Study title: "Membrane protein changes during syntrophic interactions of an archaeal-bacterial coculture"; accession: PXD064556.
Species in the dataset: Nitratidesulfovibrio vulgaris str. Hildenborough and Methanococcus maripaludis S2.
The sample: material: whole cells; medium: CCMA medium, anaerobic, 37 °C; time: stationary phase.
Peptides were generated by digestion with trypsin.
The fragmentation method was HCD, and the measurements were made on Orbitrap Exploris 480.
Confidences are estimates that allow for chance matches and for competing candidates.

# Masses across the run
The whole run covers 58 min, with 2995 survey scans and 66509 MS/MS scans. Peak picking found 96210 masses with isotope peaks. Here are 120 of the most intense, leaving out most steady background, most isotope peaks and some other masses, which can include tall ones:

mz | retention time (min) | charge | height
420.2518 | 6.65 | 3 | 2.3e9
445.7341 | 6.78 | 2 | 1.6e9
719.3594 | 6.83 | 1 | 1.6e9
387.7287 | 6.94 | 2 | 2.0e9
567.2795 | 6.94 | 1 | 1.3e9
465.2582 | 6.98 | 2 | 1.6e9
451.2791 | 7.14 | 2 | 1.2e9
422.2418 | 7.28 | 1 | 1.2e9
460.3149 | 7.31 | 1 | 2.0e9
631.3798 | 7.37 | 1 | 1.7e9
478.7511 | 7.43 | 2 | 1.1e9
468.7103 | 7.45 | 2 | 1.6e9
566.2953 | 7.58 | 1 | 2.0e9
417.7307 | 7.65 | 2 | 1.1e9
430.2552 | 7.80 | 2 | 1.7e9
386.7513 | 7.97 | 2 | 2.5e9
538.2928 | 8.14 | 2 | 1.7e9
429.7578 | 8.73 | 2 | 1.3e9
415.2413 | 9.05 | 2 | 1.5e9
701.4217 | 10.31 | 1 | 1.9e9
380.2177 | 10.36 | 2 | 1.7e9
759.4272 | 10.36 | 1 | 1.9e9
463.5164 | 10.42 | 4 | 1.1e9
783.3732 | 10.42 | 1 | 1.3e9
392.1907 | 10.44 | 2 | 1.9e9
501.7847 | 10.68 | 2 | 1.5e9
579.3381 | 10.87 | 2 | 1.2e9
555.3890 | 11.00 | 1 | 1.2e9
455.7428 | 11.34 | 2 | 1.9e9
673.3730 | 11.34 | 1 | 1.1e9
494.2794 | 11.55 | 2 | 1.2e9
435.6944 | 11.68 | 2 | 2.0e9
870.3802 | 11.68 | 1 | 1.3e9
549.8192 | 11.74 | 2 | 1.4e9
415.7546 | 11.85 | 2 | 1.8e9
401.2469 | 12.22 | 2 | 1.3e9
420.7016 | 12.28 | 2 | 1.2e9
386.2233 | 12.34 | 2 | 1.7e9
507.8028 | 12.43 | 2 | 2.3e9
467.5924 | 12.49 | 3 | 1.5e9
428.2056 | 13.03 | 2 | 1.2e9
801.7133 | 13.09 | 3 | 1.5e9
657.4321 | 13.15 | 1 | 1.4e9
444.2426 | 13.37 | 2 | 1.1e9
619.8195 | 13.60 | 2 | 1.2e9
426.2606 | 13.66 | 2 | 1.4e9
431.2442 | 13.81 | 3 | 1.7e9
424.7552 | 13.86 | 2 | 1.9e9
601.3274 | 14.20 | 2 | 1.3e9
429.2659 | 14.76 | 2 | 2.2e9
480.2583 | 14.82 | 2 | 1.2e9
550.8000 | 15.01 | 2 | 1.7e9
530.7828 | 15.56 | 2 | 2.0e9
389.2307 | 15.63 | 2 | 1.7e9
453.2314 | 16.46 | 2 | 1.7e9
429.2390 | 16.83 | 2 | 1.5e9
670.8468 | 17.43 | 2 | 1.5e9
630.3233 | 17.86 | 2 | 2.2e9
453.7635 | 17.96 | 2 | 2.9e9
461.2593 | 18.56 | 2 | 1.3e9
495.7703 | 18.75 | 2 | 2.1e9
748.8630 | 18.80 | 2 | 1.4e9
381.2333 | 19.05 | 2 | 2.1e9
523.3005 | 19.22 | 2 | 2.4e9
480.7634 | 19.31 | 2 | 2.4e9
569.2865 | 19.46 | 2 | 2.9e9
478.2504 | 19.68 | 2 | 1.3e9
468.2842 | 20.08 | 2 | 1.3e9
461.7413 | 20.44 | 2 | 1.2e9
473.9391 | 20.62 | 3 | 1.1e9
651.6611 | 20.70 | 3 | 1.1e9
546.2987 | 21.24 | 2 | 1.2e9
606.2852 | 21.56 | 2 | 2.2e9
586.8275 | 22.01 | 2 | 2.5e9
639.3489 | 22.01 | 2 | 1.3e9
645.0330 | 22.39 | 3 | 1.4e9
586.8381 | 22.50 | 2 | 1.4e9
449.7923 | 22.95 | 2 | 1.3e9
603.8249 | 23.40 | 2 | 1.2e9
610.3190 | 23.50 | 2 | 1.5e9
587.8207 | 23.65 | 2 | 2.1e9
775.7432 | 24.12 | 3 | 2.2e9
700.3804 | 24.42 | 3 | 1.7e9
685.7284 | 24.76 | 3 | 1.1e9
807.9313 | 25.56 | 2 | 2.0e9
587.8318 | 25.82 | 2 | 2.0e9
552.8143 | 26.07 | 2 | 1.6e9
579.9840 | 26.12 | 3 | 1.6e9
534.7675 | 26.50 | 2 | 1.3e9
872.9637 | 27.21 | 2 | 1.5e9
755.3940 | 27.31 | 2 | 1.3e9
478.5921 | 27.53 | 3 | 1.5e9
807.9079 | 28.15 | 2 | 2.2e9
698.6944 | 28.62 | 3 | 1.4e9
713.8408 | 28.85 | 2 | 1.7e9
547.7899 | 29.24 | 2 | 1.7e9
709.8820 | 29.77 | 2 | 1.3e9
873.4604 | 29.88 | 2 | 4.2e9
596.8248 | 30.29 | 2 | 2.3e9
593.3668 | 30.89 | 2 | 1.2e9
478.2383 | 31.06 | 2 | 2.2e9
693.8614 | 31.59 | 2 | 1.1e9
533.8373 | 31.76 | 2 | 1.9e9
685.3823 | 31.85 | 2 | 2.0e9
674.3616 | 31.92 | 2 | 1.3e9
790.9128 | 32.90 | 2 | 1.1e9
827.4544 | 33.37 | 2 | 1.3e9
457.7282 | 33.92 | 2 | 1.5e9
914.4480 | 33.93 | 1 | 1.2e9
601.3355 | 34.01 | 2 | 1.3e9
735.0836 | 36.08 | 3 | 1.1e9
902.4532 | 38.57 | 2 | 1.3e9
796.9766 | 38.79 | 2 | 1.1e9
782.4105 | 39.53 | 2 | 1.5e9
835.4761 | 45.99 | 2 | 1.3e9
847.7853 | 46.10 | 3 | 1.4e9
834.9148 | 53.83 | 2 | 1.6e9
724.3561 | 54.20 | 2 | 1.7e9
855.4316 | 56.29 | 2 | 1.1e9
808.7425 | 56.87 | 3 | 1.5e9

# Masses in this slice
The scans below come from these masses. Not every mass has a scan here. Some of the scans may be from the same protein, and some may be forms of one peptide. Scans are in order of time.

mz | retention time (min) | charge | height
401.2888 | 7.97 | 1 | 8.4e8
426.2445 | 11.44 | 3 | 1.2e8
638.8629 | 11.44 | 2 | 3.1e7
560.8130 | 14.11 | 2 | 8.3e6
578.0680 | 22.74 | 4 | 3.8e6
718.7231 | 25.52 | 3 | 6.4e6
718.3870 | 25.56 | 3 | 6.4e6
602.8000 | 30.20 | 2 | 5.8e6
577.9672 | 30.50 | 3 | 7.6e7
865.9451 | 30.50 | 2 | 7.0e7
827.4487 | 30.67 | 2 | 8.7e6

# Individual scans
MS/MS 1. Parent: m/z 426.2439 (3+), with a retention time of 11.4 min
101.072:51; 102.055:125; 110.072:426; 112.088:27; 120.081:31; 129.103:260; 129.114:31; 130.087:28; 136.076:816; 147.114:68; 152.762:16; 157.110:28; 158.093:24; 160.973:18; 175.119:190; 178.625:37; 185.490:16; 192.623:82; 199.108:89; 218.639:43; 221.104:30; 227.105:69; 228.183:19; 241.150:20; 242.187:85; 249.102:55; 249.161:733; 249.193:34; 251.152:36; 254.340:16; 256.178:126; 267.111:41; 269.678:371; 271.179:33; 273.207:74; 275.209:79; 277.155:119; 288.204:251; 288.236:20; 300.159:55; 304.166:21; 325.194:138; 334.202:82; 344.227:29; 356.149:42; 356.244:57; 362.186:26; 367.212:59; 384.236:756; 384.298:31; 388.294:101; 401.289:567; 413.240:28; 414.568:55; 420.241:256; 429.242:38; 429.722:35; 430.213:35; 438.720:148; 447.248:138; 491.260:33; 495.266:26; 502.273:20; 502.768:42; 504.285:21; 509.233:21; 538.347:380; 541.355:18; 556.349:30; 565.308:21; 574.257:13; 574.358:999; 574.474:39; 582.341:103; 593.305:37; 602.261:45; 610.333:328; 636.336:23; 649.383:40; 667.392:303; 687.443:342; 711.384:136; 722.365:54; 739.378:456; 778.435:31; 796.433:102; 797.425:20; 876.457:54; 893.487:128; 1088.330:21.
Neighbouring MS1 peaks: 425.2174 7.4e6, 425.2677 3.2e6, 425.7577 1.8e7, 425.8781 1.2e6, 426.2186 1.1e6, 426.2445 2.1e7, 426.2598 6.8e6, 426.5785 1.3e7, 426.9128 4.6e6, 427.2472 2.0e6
Interpretation: RVQPEEHLLR, 99%
Source protein: Uncharacterized protein (DVU_2556, Q728P7, Nitratidesulfovibrio vulgaris)
Fragment annotation:
175.12: y1
288.20: y2
401.29: y3
538.35: y4
269.68: y4²⁺
667.39: y5
334.20: y5²⁺
796.43: y6
893.49: y7
447.25: y7²⁺
256.18: b2
384.24: b3
192.62: b3²⁺
241.15: b4²⁺
610.33: b5
739.38: b6
438.72: b7²⁺
495.27: b8²⁺
157.11: y1-H2O
158.09: y1-NH3
271.18: y2-NH3
649.38: y5-H2O
325.19: y5-H2O²⁺
876.46: y7-NH3
502.27: y8-H2O²⁺
502.77: y8-NH3²⁺
120.08: b2-NH3²⁺
367.21: b3-NH3
593.31: b5-NH3
429.72: b7-H2O²⁺
430.21: b7-NH3²⁺
129.11: a1
228.18: a2
356.24: a3
582.34: a5
711.38: a6
420.24: precursor-H2O³⁺
199.11: int(PE-CO)
227.11: int(PE)
249.10: int(EH-H2O)
251.15: int(HL)
267.11: int(EH)
356.15: int(PEE)
101.07: Q immonium
102.06: E immonium
110.07: H immonium
112.09: R-NH3 immonium

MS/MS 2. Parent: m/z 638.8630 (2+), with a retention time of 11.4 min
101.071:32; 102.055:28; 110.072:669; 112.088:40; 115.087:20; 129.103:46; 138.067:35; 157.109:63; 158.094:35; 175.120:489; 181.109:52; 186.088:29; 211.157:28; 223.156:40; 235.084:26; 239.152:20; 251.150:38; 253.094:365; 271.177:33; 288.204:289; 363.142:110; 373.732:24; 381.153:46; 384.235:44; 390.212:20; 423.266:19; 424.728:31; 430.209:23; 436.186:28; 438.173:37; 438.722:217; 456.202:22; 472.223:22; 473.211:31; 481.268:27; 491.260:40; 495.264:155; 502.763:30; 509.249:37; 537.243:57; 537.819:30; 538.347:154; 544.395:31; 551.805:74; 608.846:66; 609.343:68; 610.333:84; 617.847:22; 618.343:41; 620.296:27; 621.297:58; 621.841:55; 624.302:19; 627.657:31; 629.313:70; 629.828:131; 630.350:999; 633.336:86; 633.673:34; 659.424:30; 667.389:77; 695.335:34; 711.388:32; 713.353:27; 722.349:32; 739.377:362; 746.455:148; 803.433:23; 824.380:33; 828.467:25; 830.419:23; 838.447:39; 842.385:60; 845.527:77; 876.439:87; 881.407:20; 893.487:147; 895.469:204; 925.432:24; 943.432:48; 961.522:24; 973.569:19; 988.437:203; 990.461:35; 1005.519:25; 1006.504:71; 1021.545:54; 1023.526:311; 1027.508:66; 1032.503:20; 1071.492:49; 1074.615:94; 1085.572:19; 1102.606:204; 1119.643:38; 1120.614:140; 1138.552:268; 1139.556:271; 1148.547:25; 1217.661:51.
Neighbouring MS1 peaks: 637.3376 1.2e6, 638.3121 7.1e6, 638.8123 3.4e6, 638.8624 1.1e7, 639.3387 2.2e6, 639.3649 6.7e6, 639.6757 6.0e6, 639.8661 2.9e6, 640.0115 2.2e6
Same neutral mass as scan 1, at another charge and at about the same time. Shared peaks include scan 1's b6, b7²⁺, b8²⁺, y1, y2, y4, y5 and y7.
Interpretation: RVQPEEHLLR, 99%
Source protein: Uncharacterized protein (DVU_2556, Q728P7, Nitratidesulfovibrio vulgaris)
Fragment annotation:
175.12: y1
288.20: y2
538.35: y4
667.39: y5
893.49: y7
1021.55: y8
1120.61: y9
384.24: b3
610.33: b5
739.38: b6
876.44: b7
438.72: b7²⁺
495.26: b8²⁺
1102.61: b9
551.81: b9²⁺
157.11: y1-H2O
158.09: y1-NH3
271.18: y2-NH3
502.76: y8-NH3²⁺
239.15: b2-NH3
722.35: b6-NH3
430.21: b7-NH3²⁺
1085.57: b9-NH3
1074.62: a9
630.35: precursor-NH3²⁺
223.16: int(HL-CO)
251.15: int(HL)
101.07: Q immonium
102.06: E immonium
110.07: H immonium
112.09: R-NH3 immonium
Probably mixed in: HDQGVTFTSQR, charge 2, m/z 638.31; its peaks: b2 253.09, b3 381.15, y3 390.21, b4 438.17, y4 491.26, b5 537.24, y7 838.45, y8 895.47, y9 1023.53, y10 1138.55

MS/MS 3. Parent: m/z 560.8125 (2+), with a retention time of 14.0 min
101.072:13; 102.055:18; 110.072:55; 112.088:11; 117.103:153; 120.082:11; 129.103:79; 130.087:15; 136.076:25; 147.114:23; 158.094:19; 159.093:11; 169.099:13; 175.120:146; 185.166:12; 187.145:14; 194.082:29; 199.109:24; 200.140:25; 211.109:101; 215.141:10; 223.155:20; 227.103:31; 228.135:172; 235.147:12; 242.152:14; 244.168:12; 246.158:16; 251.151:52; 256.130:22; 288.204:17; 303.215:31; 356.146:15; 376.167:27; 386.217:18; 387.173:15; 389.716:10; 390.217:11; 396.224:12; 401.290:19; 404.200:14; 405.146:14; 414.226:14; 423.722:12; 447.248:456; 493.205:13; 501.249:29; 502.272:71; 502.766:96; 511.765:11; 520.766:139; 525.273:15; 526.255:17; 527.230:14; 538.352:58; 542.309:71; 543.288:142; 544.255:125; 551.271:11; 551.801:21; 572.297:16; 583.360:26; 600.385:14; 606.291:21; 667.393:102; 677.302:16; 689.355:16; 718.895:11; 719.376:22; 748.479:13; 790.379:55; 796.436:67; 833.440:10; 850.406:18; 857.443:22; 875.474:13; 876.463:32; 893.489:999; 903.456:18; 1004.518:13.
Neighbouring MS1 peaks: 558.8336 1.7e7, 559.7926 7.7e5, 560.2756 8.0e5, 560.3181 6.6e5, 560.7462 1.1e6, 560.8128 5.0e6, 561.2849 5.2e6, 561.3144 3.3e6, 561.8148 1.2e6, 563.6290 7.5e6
Relative to scan 1, this peptide measures about 156.10 Da lighter. The peaks in common include that scan's y1, y2, y3, y4, y5, y6, y7 and y7²⁺. Shifted by that mass: scan 1's b3 to 228.14 (b2 here).
Interpretation: VQPEEHLLR, 99%
Source protein: Uncharacterized protein (DVU_2556, Q728P7, Nitratidesulfovibrio vulgaris)
Fragment annotation:
175.12: y1
288.20: y2
401.29: y3
538.35: y4
667.39: y5
796.44: y6
893.49: y7
447.25: y7²⁺
228.14: b2
158.09: y1-NH3
389.72: y6-H2O²⁺
875.47: y7-H2O
876.46: y7-NH3
1004.52: y8-NH3
502.27: y8-H2O²⁺
502.77: y8-NH3²⁺
211.11: b2-NH3
200.14: a2
551.80: precursor-H2O²⁺
199.11: int(PE-CO)
223.16: int(HL-CO)
227.10: int(PE)
251.15: int(HL)
356.15: int(PEE)
493.21: int(PEEH)
606.29: int(PEEHL)
719.38: int(PEEHLL)
101.07: Q immonium
102.06: E immonium
110.07: H immonium
112.09: R-NH3 immonium

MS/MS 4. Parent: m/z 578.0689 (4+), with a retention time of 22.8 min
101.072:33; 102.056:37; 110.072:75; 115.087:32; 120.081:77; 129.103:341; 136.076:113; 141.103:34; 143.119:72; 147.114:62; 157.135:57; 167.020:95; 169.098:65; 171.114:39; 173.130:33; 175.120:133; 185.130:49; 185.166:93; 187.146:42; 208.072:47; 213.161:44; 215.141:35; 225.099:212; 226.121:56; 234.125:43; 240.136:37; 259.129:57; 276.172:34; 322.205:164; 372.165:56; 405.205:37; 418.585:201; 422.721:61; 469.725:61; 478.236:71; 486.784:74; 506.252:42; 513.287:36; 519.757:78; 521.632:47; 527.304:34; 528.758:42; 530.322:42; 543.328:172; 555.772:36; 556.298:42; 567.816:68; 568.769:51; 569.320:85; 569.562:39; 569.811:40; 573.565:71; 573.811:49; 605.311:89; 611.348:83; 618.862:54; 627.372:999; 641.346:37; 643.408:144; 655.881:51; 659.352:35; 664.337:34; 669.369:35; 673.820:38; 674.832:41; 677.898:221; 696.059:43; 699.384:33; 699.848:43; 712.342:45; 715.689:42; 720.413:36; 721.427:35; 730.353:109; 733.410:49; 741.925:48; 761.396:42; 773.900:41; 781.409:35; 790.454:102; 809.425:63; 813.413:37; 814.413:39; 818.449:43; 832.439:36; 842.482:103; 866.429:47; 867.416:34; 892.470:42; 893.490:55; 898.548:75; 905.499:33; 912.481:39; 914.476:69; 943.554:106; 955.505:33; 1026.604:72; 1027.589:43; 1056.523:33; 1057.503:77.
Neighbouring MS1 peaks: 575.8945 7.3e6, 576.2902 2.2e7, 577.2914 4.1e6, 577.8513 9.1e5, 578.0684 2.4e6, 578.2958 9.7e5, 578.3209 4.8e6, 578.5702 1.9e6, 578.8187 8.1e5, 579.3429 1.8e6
Interpretation: SHFKETPQTPALTLDIGAARR, 99%
Source protein: Uncharacterized protein (DVU_2556, Q728P7, Nitratidesulfovibrio vulgaris)
Fragment annotation:
175.12: y1
530.32: y5
643.41: y6
322.21: y6²⁺
215.14: y6³⁺
486.78: y9²⁺
543.33: y10²⁺
627.37: y12²⁺
418.59: y12³⁺
677.90: y13²⁺
741.93: y14²⁺
790.45: y15²⁺
527.30: y15³⁺
905.50: y17²⁺
225.10: b2
372.17: b3
730.35: b6
478.24: b8²⁺
1056.52: b9
528.76: b9²⁺
513.29: y5-NH3
618.86: y12-NH3²⁺
733.41: y14-NH3²⁺
712.34: b6-H2O
405.21: b7-H2O²⁺
469.73: b8-NH3²⁺
519.76: b9-H2O²⁺
568.77: b10-NH3²⁺
573.57: precursor-H2O⁴⁺
573.81: precursor-NH3⁴⁺
141.10: int(PA-CO)
143.12: int(IG-CO)
157.14: int(AL-CO)
169.10: int(PA)
171.11: int(IG)
185.13: int(AL)
226.12: int(PQ)
276.17: int(FK)
101.07: Q immonium
102.06: E immonium
110.07: H immonium
120.08: F immonium

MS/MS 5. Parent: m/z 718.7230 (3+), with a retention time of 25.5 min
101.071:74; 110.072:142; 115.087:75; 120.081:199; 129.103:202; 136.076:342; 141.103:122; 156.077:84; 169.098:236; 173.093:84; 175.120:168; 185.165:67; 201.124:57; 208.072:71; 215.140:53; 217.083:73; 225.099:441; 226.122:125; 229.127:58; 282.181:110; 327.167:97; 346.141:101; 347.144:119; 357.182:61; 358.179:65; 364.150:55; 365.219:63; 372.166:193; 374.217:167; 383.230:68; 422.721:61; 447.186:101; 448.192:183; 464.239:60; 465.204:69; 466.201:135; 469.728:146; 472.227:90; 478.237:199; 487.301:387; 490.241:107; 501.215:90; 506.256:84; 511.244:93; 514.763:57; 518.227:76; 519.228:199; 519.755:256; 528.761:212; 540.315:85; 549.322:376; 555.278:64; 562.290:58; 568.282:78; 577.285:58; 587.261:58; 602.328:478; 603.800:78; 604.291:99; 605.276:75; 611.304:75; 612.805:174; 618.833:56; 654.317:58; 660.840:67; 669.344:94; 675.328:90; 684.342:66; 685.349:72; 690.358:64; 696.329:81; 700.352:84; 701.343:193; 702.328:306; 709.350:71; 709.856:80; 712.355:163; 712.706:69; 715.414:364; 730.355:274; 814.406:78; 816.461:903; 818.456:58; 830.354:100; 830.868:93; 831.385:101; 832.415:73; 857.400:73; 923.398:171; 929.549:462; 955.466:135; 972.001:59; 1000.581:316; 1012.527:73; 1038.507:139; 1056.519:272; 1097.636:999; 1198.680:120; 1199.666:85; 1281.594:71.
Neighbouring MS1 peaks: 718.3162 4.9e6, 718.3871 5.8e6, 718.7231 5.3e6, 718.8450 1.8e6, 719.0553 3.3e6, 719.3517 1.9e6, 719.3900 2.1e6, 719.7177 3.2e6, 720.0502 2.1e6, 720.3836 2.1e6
Interpretation: SHFKETPQTPALTLDIGAAR picked at isotope +1, 99%
Source protein: Uncharacterized protein (DVU_2556, Q728P7, Nitratidesulfovibrio vulgaris)
Fragment annotation:
175.12: y1
374.22: y4
487.30: y5
602.33: y6
715.41: y7
816.46: y8
929.55: y9
1000.58: y10
1097.64: y11
549.32: y11²⁺
1198.68: y12
225.10: b2
372.17: b3
730.36: b6
955.47: b8
478.24: b8²⁺
1056.52: b9
528.76: b9²⁺
577.29: b10²⁺
612.81: b11²⁺
669.34: b12²⁺
540.32: y11-H2O²⁺
469.73: b8-NH3²⁺
1038.51: b9-H2O
519.76: b9-H2O²⁺
568.28: b10-H2O²⁺
603.80: b11-H2O²⁺
604.29: b11-NH3²⁺
660.84: b12-NH3²⁺
712.71: precursor-NH3³⁺
141.10: int(PA-CO)
169.10: int(PA)
215.14: int(LT)
226.12: int(PQ)
282.18: int(PAL)
327.17: int(TPQ)
383.23: int(TPAL)
101.07: Q immonium
110.07: H immonium
120.08: F immonium

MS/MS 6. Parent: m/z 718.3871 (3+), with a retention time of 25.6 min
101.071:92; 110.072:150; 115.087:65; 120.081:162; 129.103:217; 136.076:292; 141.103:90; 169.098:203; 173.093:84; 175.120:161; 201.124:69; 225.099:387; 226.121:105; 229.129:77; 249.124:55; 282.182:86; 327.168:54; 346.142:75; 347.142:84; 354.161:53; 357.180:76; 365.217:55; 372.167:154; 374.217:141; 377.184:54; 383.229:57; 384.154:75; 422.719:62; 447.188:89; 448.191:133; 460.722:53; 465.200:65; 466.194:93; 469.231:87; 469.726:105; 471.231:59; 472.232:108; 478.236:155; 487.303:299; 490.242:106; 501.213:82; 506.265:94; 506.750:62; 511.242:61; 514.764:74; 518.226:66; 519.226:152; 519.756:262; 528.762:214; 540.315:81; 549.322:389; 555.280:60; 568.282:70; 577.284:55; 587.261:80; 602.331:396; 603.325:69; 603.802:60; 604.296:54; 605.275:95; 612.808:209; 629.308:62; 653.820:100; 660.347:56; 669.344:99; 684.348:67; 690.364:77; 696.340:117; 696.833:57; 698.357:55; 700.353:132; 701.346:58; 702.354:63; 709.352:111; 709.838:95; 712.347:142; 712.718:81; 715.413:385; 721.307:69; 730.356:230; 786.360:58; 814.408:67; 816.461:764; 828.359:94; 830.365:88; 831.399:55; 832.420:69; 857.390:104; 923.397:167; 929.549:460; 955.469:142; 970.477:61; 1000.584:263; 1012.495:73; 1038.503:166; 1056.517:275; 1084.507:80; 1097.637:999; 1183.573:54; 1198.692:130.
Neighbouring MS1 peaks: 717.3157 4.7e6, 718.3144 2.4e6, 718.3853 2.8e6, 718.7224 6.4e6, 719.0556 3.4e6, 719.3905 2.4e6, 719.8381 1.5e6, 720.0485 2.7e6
Compared with scan 4, the neutral mass is about 156.11 Da lighter. Recurring here: that scan's b2, b3, b6, b8²⁺, b9, b9²⁺ and y1. Shifted by that mass, divided by the ion's charge: that scan's y5 to 374.22 (y4 here), y6 to 487.30 (y5 here), y12²⁺ to 549.32 (y11²⁺ here).
Interpretation: SHFKETPQTPALTLDIGAAR, 99%
Source protein: Uncharacterized protein (DVU_2556, Q728P7, Nitratidesulfovibrio vulgaris)
Fragment annotation:
175.12: y1
374.22: y4
487.30: y5
602.33: y6
715.41: y7
816.46: y8
929.55: y9
1000.58: y10
1097.64: y11
549.32: y11²⁺
1198.69: y12
225.10: b2
372.17: b3
629.31: b5
730.36: b6
955.47: b8
478.24: b8²⁺
1056.52: b9
528.76: b9²⁺
577.28: b10²⁺
612.81: b11²⁺
669.34: b12²⁺
229.13: y2-NH3
540.32: y11-H2O²⁺
354.16: b3-H2O
712.35: b6-H2O
469.23: b8-H2O²⁺
469.73: b8-NH3²⁺
1038.50: b9-H2O
519.76: b9-H2O²⁺
568.28: b10-H2O²⁺
603.80: b11-H2O²⁺
604.30: b11-NH3²⁺
660.35: b12-H2O²⁺
712.72: precursor-NH3³⁺
141.10: int(PA-CO)
169.10: int(PA)
226.12: int(PQ)
282.18: int(PAL)
327.17: int(TPQ)
357.18: int(DIGA)
383.23: int(TPAL)
506.27: int(FKET)
101.07: Q immonium
110.07: H immonium
120.08: F immonium

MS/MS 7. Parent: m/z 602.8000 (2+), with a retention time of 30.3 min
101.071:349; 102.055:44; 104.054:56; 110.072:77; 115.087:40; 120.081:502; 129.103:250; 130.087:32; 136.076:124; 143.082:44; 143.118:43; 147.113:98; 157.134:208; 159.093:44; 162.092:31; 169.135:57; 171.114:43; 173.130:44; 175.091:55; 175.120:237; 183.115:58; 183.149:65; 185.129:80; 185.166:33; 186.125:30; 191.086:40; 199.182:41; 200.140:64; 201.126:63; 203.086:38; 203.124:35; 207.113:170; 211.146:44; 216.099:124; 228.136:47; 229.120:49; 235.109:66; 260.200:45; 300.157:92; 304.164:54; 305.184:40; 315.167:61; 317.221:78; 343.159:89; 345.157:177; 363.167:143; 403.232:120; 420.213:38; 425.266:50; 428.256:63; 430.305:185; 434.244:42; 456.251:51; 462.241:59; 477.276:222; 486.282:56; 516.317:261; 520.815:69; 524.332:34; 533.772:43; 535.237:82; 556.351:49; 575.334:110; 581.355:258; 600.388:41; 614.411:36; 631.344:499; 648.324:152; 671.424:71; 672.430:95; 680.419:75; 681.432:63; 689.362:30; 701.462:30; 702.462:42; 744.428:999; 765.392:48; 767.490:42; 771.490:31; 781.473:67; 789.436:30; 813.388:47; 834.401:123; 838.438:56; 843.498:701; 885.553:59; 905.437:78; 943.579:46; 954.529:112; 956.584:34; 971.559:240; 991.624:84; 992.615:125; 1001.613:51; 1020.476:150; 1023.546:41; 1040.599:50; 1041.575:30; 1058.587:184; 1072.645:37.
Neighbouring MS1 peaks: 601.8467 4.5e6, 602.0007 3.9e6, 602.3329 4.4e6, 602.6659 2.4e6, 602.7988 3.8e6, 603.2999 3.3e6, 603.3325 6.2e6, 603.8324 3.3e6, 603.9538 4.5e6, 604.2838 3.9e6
Interpretation: ALDAWLDDTGK, 90%
Source protein: Uncharacterized protein (DVU_2556, Q728P7, Nitratidesulfovibrio vulgaris)
Fragment annotation:
147.11: y1
305.18: y3
420.21: y4
535.24: y5
648.32: y6
834.40: y7
905.44: y8
1020.48: y9
185.13: b2
300.16: b3
129.10: y1-H2O
130.09: y1-NH3
186.13: y2-H2O
157.13: a2
159.09: W immonium
Probably mixed in: FSQVLDIVER, charge 2, m/z 603.33; its peaks: y1 175.12, b2 235.11, y2 304.16, b3 363.17, y3 403.23, b4 462.24, y4 516.32, y5 631.34, y6 744.43, y7 843.50, y8 971.56, y9 1058.59

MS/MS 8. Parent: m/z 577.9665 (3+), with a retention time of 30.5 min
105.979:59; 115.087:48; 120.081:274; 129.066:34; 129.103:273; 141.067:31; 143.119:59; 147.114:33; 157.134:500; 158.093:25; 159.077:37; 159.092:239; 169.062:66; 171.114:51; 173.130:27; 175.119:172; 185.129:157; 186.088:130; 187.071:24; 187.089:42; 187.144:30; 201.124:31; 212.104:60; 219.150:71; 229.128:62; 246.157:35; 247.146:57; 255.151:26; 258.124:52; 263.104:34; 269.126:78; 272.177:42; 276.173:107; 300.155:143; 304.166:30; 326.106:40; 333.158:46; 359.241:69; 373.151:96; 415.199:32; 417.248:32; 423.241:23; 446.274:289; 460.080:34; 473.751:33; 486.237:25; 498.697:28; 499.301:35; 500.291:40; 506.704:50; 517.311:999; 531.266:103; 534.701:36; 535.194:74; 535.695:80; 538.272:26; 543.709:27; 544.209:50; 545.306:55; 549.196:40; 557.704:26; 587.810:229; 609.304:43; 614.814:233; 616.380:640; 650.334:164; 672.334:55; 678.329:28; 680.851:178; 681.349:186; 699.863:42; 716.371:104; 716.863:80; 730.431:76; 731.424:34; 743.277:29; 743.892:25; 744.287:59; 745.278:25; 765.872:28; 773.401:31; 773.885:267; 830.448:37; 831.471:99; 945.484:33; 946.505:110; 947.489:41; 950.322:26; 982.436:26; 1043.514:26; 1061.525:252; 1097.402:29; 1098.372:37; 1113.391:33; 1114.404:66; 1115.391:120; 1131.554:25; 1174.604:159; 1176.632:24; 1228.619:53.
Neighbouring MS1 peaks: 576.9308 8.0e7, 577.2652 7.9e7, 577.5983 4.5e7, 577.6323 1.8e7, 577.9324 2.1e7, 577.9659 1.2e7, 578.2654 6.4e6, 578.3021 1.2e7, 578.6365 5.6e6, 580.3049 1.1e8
Interpretation: ALDAWLDDTGKQLER picked at isotope +1, 99%
Source protein: Uncharacterized protein (DVU_2556, Q728P7, Nitratidesulfovibrio vulgaris)
Fragment annotation:
175.12: y1
304.17: y2
417.25: y3
545.31: y4
730.43: y6
831.47: y7
946.51: y8
473.75: y8²⁺
1061.53: y9
531.27: y9²⁺
1174.60: y10
587.81: y10²⁺
680.85: y11²⁺
716.37: y12²⁺
773.89: y13²⁺
185.13: b2
300.16: b3
158.09: y1-NH3
1043.51: y9-H2O
672.33: y11-NH3²⁺
157.13: a2
373.15: int(DAW)
415.20: int(WLD)
486.24: int(LDAW)
159.09: W immonium
681.35: y11²⁺ M+1

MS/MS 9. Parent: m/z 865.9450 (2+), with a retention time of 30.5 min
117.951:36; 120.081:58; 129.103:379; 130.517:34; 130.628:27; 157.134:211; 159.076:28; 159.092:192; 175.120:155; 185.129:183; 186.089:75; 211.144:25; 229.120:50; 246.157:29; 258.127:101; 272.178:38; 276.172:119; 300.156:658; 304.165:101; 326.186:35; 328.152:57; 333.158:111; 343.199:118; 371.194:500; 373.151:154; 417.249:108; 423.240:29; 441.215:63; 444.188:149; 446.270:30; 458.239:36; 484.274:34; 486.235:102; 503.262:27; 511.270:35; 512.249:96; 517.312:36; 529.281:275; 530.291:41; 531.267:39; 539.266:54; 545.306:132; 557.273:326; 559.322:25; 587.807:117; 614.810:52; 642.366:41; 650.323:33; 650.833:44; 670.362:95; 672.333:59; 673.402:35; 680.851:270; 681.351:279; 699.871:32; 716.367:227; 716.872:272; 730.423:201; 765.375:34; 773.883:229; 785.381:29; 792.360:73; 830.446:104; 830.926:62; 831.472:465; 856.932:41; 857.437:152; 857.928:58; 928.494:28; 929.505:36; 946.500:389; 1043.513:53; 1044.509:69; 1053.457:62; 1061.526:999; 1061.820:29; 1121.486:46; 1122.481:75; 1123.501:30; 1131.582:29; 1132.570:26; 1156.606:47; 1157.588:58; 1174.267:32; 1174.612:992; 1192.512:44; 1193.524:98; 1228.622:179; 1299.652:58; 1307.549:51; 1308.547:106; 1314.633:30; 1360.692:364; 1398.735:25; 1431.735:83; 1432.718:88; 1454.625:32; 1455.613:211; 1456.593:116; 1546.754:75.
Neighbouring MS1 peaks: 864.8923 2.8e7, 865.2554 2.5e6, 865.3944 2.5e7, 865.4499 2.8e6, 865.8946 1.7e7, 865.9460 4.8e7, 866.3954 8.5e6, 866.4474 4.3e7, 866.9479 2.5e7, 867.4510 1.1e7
Relative to scan 7, this peptide measures about 526.29 Da heavier. Shared peaks include scan 7's b2 and b3. Shifted by that mass: that scan's y1 to 673.40 (y5 here), y3 to 831.47 (y7 here), y4 to 946.50 (y8 here), y5 to 1061.53 (y9 here), y6 to 1174.61 (y10 here).
Interpretation: ALDAWLDDTGKQLER, 99%
Source protein: Uncharacterized protein (DVU_2556, Q728P7, Nitratidesulfovibrio vulgaris)
Fragment annotation:
175.12: y1
304.17: y2
417.25: y3
545.31: y4
673.40: y5
730.42: y6
831.47: y7
946.50: y8
1061.53: y9
531.27: y9²⁺
1174.61: y10
587.81: y10²⁺
1360.69: y11
680.85: y11²⁺
1431.74: y12
716.37: y12²⁺
1546.75: y13
773.88: y13²⁺
185.13: b2
300.16: b3
371.19: b4
557.27: b5
670.36: b6
785.38: b7
1314.63: b12
928.49: y8-H2O
1043.51: y9-H2O
1044.51: y9-NH3
1156.61: y10-H2O
1157.59: y10-NH3
672.33: y11-NH3²⁺
765.38: y13-NH3²⁺
539.27: b5-H2O
157.13: a2
343.20: a4
529.28: a5
642.37: a6
856.93: precursor-H2O²⁺
857.44: precursor-NH3²⁺
159.08: int(TG)
229.12: int(LD)
258.13: int(AW)
373.15: int(DAW)
486.24: int(LDAW)
159.09: W immonium
681.35: y11²⁺ M+1
716.87: y12²⁺ M+1

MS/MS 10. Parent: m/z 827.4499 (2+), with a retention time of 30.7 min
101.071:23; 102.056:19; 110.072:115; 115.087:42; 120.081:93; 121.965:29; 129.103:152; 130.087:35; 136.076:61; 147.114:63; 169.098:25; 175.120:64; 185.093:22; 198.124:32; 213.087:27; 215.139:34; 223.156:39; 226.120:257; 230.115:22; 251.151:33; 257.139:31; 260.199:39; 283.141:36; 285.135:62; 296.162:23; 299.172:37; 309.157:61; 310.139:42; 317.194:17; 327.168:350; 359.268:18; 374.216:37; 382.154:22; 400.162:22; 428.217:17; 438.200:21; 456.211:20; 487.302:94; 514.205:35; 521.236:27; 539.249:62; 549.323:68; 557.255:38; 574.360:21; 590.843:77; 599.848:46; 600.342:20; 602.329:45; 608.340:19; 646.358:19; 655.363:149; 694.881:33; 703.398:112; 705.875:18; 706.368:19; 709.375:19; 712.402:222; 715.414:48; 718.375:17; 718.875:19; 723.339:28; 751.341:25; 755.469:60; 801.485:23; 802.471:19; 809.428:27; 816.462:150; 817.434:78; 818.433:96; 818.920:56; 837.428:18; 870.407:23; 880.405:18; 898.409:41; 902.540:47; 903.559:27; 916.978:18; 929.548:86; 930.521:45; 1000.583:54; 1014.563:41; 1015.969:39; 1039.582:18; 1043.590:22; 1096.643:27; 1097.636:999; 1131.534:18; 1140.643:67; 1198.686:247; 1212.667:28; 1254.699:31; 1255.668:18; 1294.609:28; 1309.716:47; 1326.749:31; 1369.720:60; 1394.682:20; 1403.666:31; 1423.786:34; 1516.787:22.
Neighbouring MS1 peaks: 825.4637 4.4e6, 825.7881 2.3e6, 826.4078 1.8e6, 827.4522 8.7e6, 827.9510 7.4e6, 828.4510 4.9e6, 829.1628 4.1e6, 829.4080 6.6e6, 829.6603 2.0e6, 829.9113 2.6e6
Against scan 6, the neutral mass is about 499.25 Da lighter. The peaks in common include scan 6's y6, y7, y8, y9, y10, y11, y11²⁺ and y12. Shifted by that mass: scan 6's b8 to 456.21 (b4 here), b9 to 557.26 (b5 here).
Interpretation: ETPQTPALTLDIGAAR, 99%
Source protein: Uncharacterized protein (DVU_2556, Q728P7, Nitratidesulfovibrio vulgaris)
Fragment annotation:
175.12: y1
317.19: y3
374.22: y4
487.30: y5
602.33: y6
715.41: y7
816.46: y8
929.55: y9
1000.58: y10
1097.64: y11
549.32: y11²⁺
1198.69: y12
599.85: y12²⁺
1326.75: y13
1423.79: y14
712.40: y14²⁺
456.21: b4
557.26: b5
590.84: y12-H2O²⁺
1309.72: y13-NH3
655.36: y13-NH3²⁺
703.40: y14-H2O²⁺
213.09: b2-H2O
310.14: b3-H2O
438.20: b4-H2O
539.25: b5-H2O
102.06: a1
428.22: a4
169.10: int(PA)
198.12: int(PQ-CO)
215.14: int(LT)
226.12: int(PQ)
230.12: int(QT)
309.16: int(TPQ-H2O)
327.17: int(TPQ)
608.34: int(PQTPAL)
101.07: Q immonium
Probably mixed in: HFDNPILGTLNDAAR, charge 2, m/z 827.42; its peaks: b2 285.14, b3 400.16, b4 514.21, b7 837.43, y10 1043.59, y11 1140.64, y13 1369.72, y14 1516.79

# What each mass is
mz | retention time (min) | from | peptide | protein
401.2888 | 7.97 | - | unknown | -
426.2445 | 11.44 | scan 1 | RVQPEEHLLR | Uncharacterized protein (Q728P7)
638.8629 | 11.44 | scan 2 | RVQPEEHLLR | Uncharacterized protein (Q728P7)
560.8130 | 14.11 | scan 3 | VQPEEHLLR | Uncharacterized protein (Q728P7)
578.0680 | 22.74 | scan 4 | SHFKETPQTPALTLDIGAARR | Uncharacterized protein (Q728P7)
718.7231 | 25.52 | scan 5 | SHFKETPQTPALTLDIGAAR picked at isotope +1 | Uncharacterized protein (Q728P7)
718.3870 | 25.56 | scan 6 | SHFKETPQTPALTLDIGAAR | Uncharacterized protein (Q728P7)
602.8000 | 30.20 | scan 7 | ALDAWLDDTGK | Uncharacterized protein (Q728P7)
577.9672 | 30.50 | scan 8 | ALDAWLDDTGKQLER picked at isotope +1 | Uncharacterized protein (Q728P7)
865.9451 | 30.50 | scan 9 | ALDAWLDDTGKQLER | Uncharacterized protein (Q728P7)
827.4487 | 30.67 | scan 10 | ETPQTPALTLDIGAAR | Uncharacterized protein (Q728P7)

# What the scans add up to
- Scans 1, 2, 3, 4, 5, 6, 7, 8, 9 and 10: 7 peptides of Uncharacterized protein (DVU_2556, Q728P7, Nitratidesulfovibrio vulgaris). These scans cover residues 2-22 and 38-62 of its 122 residues.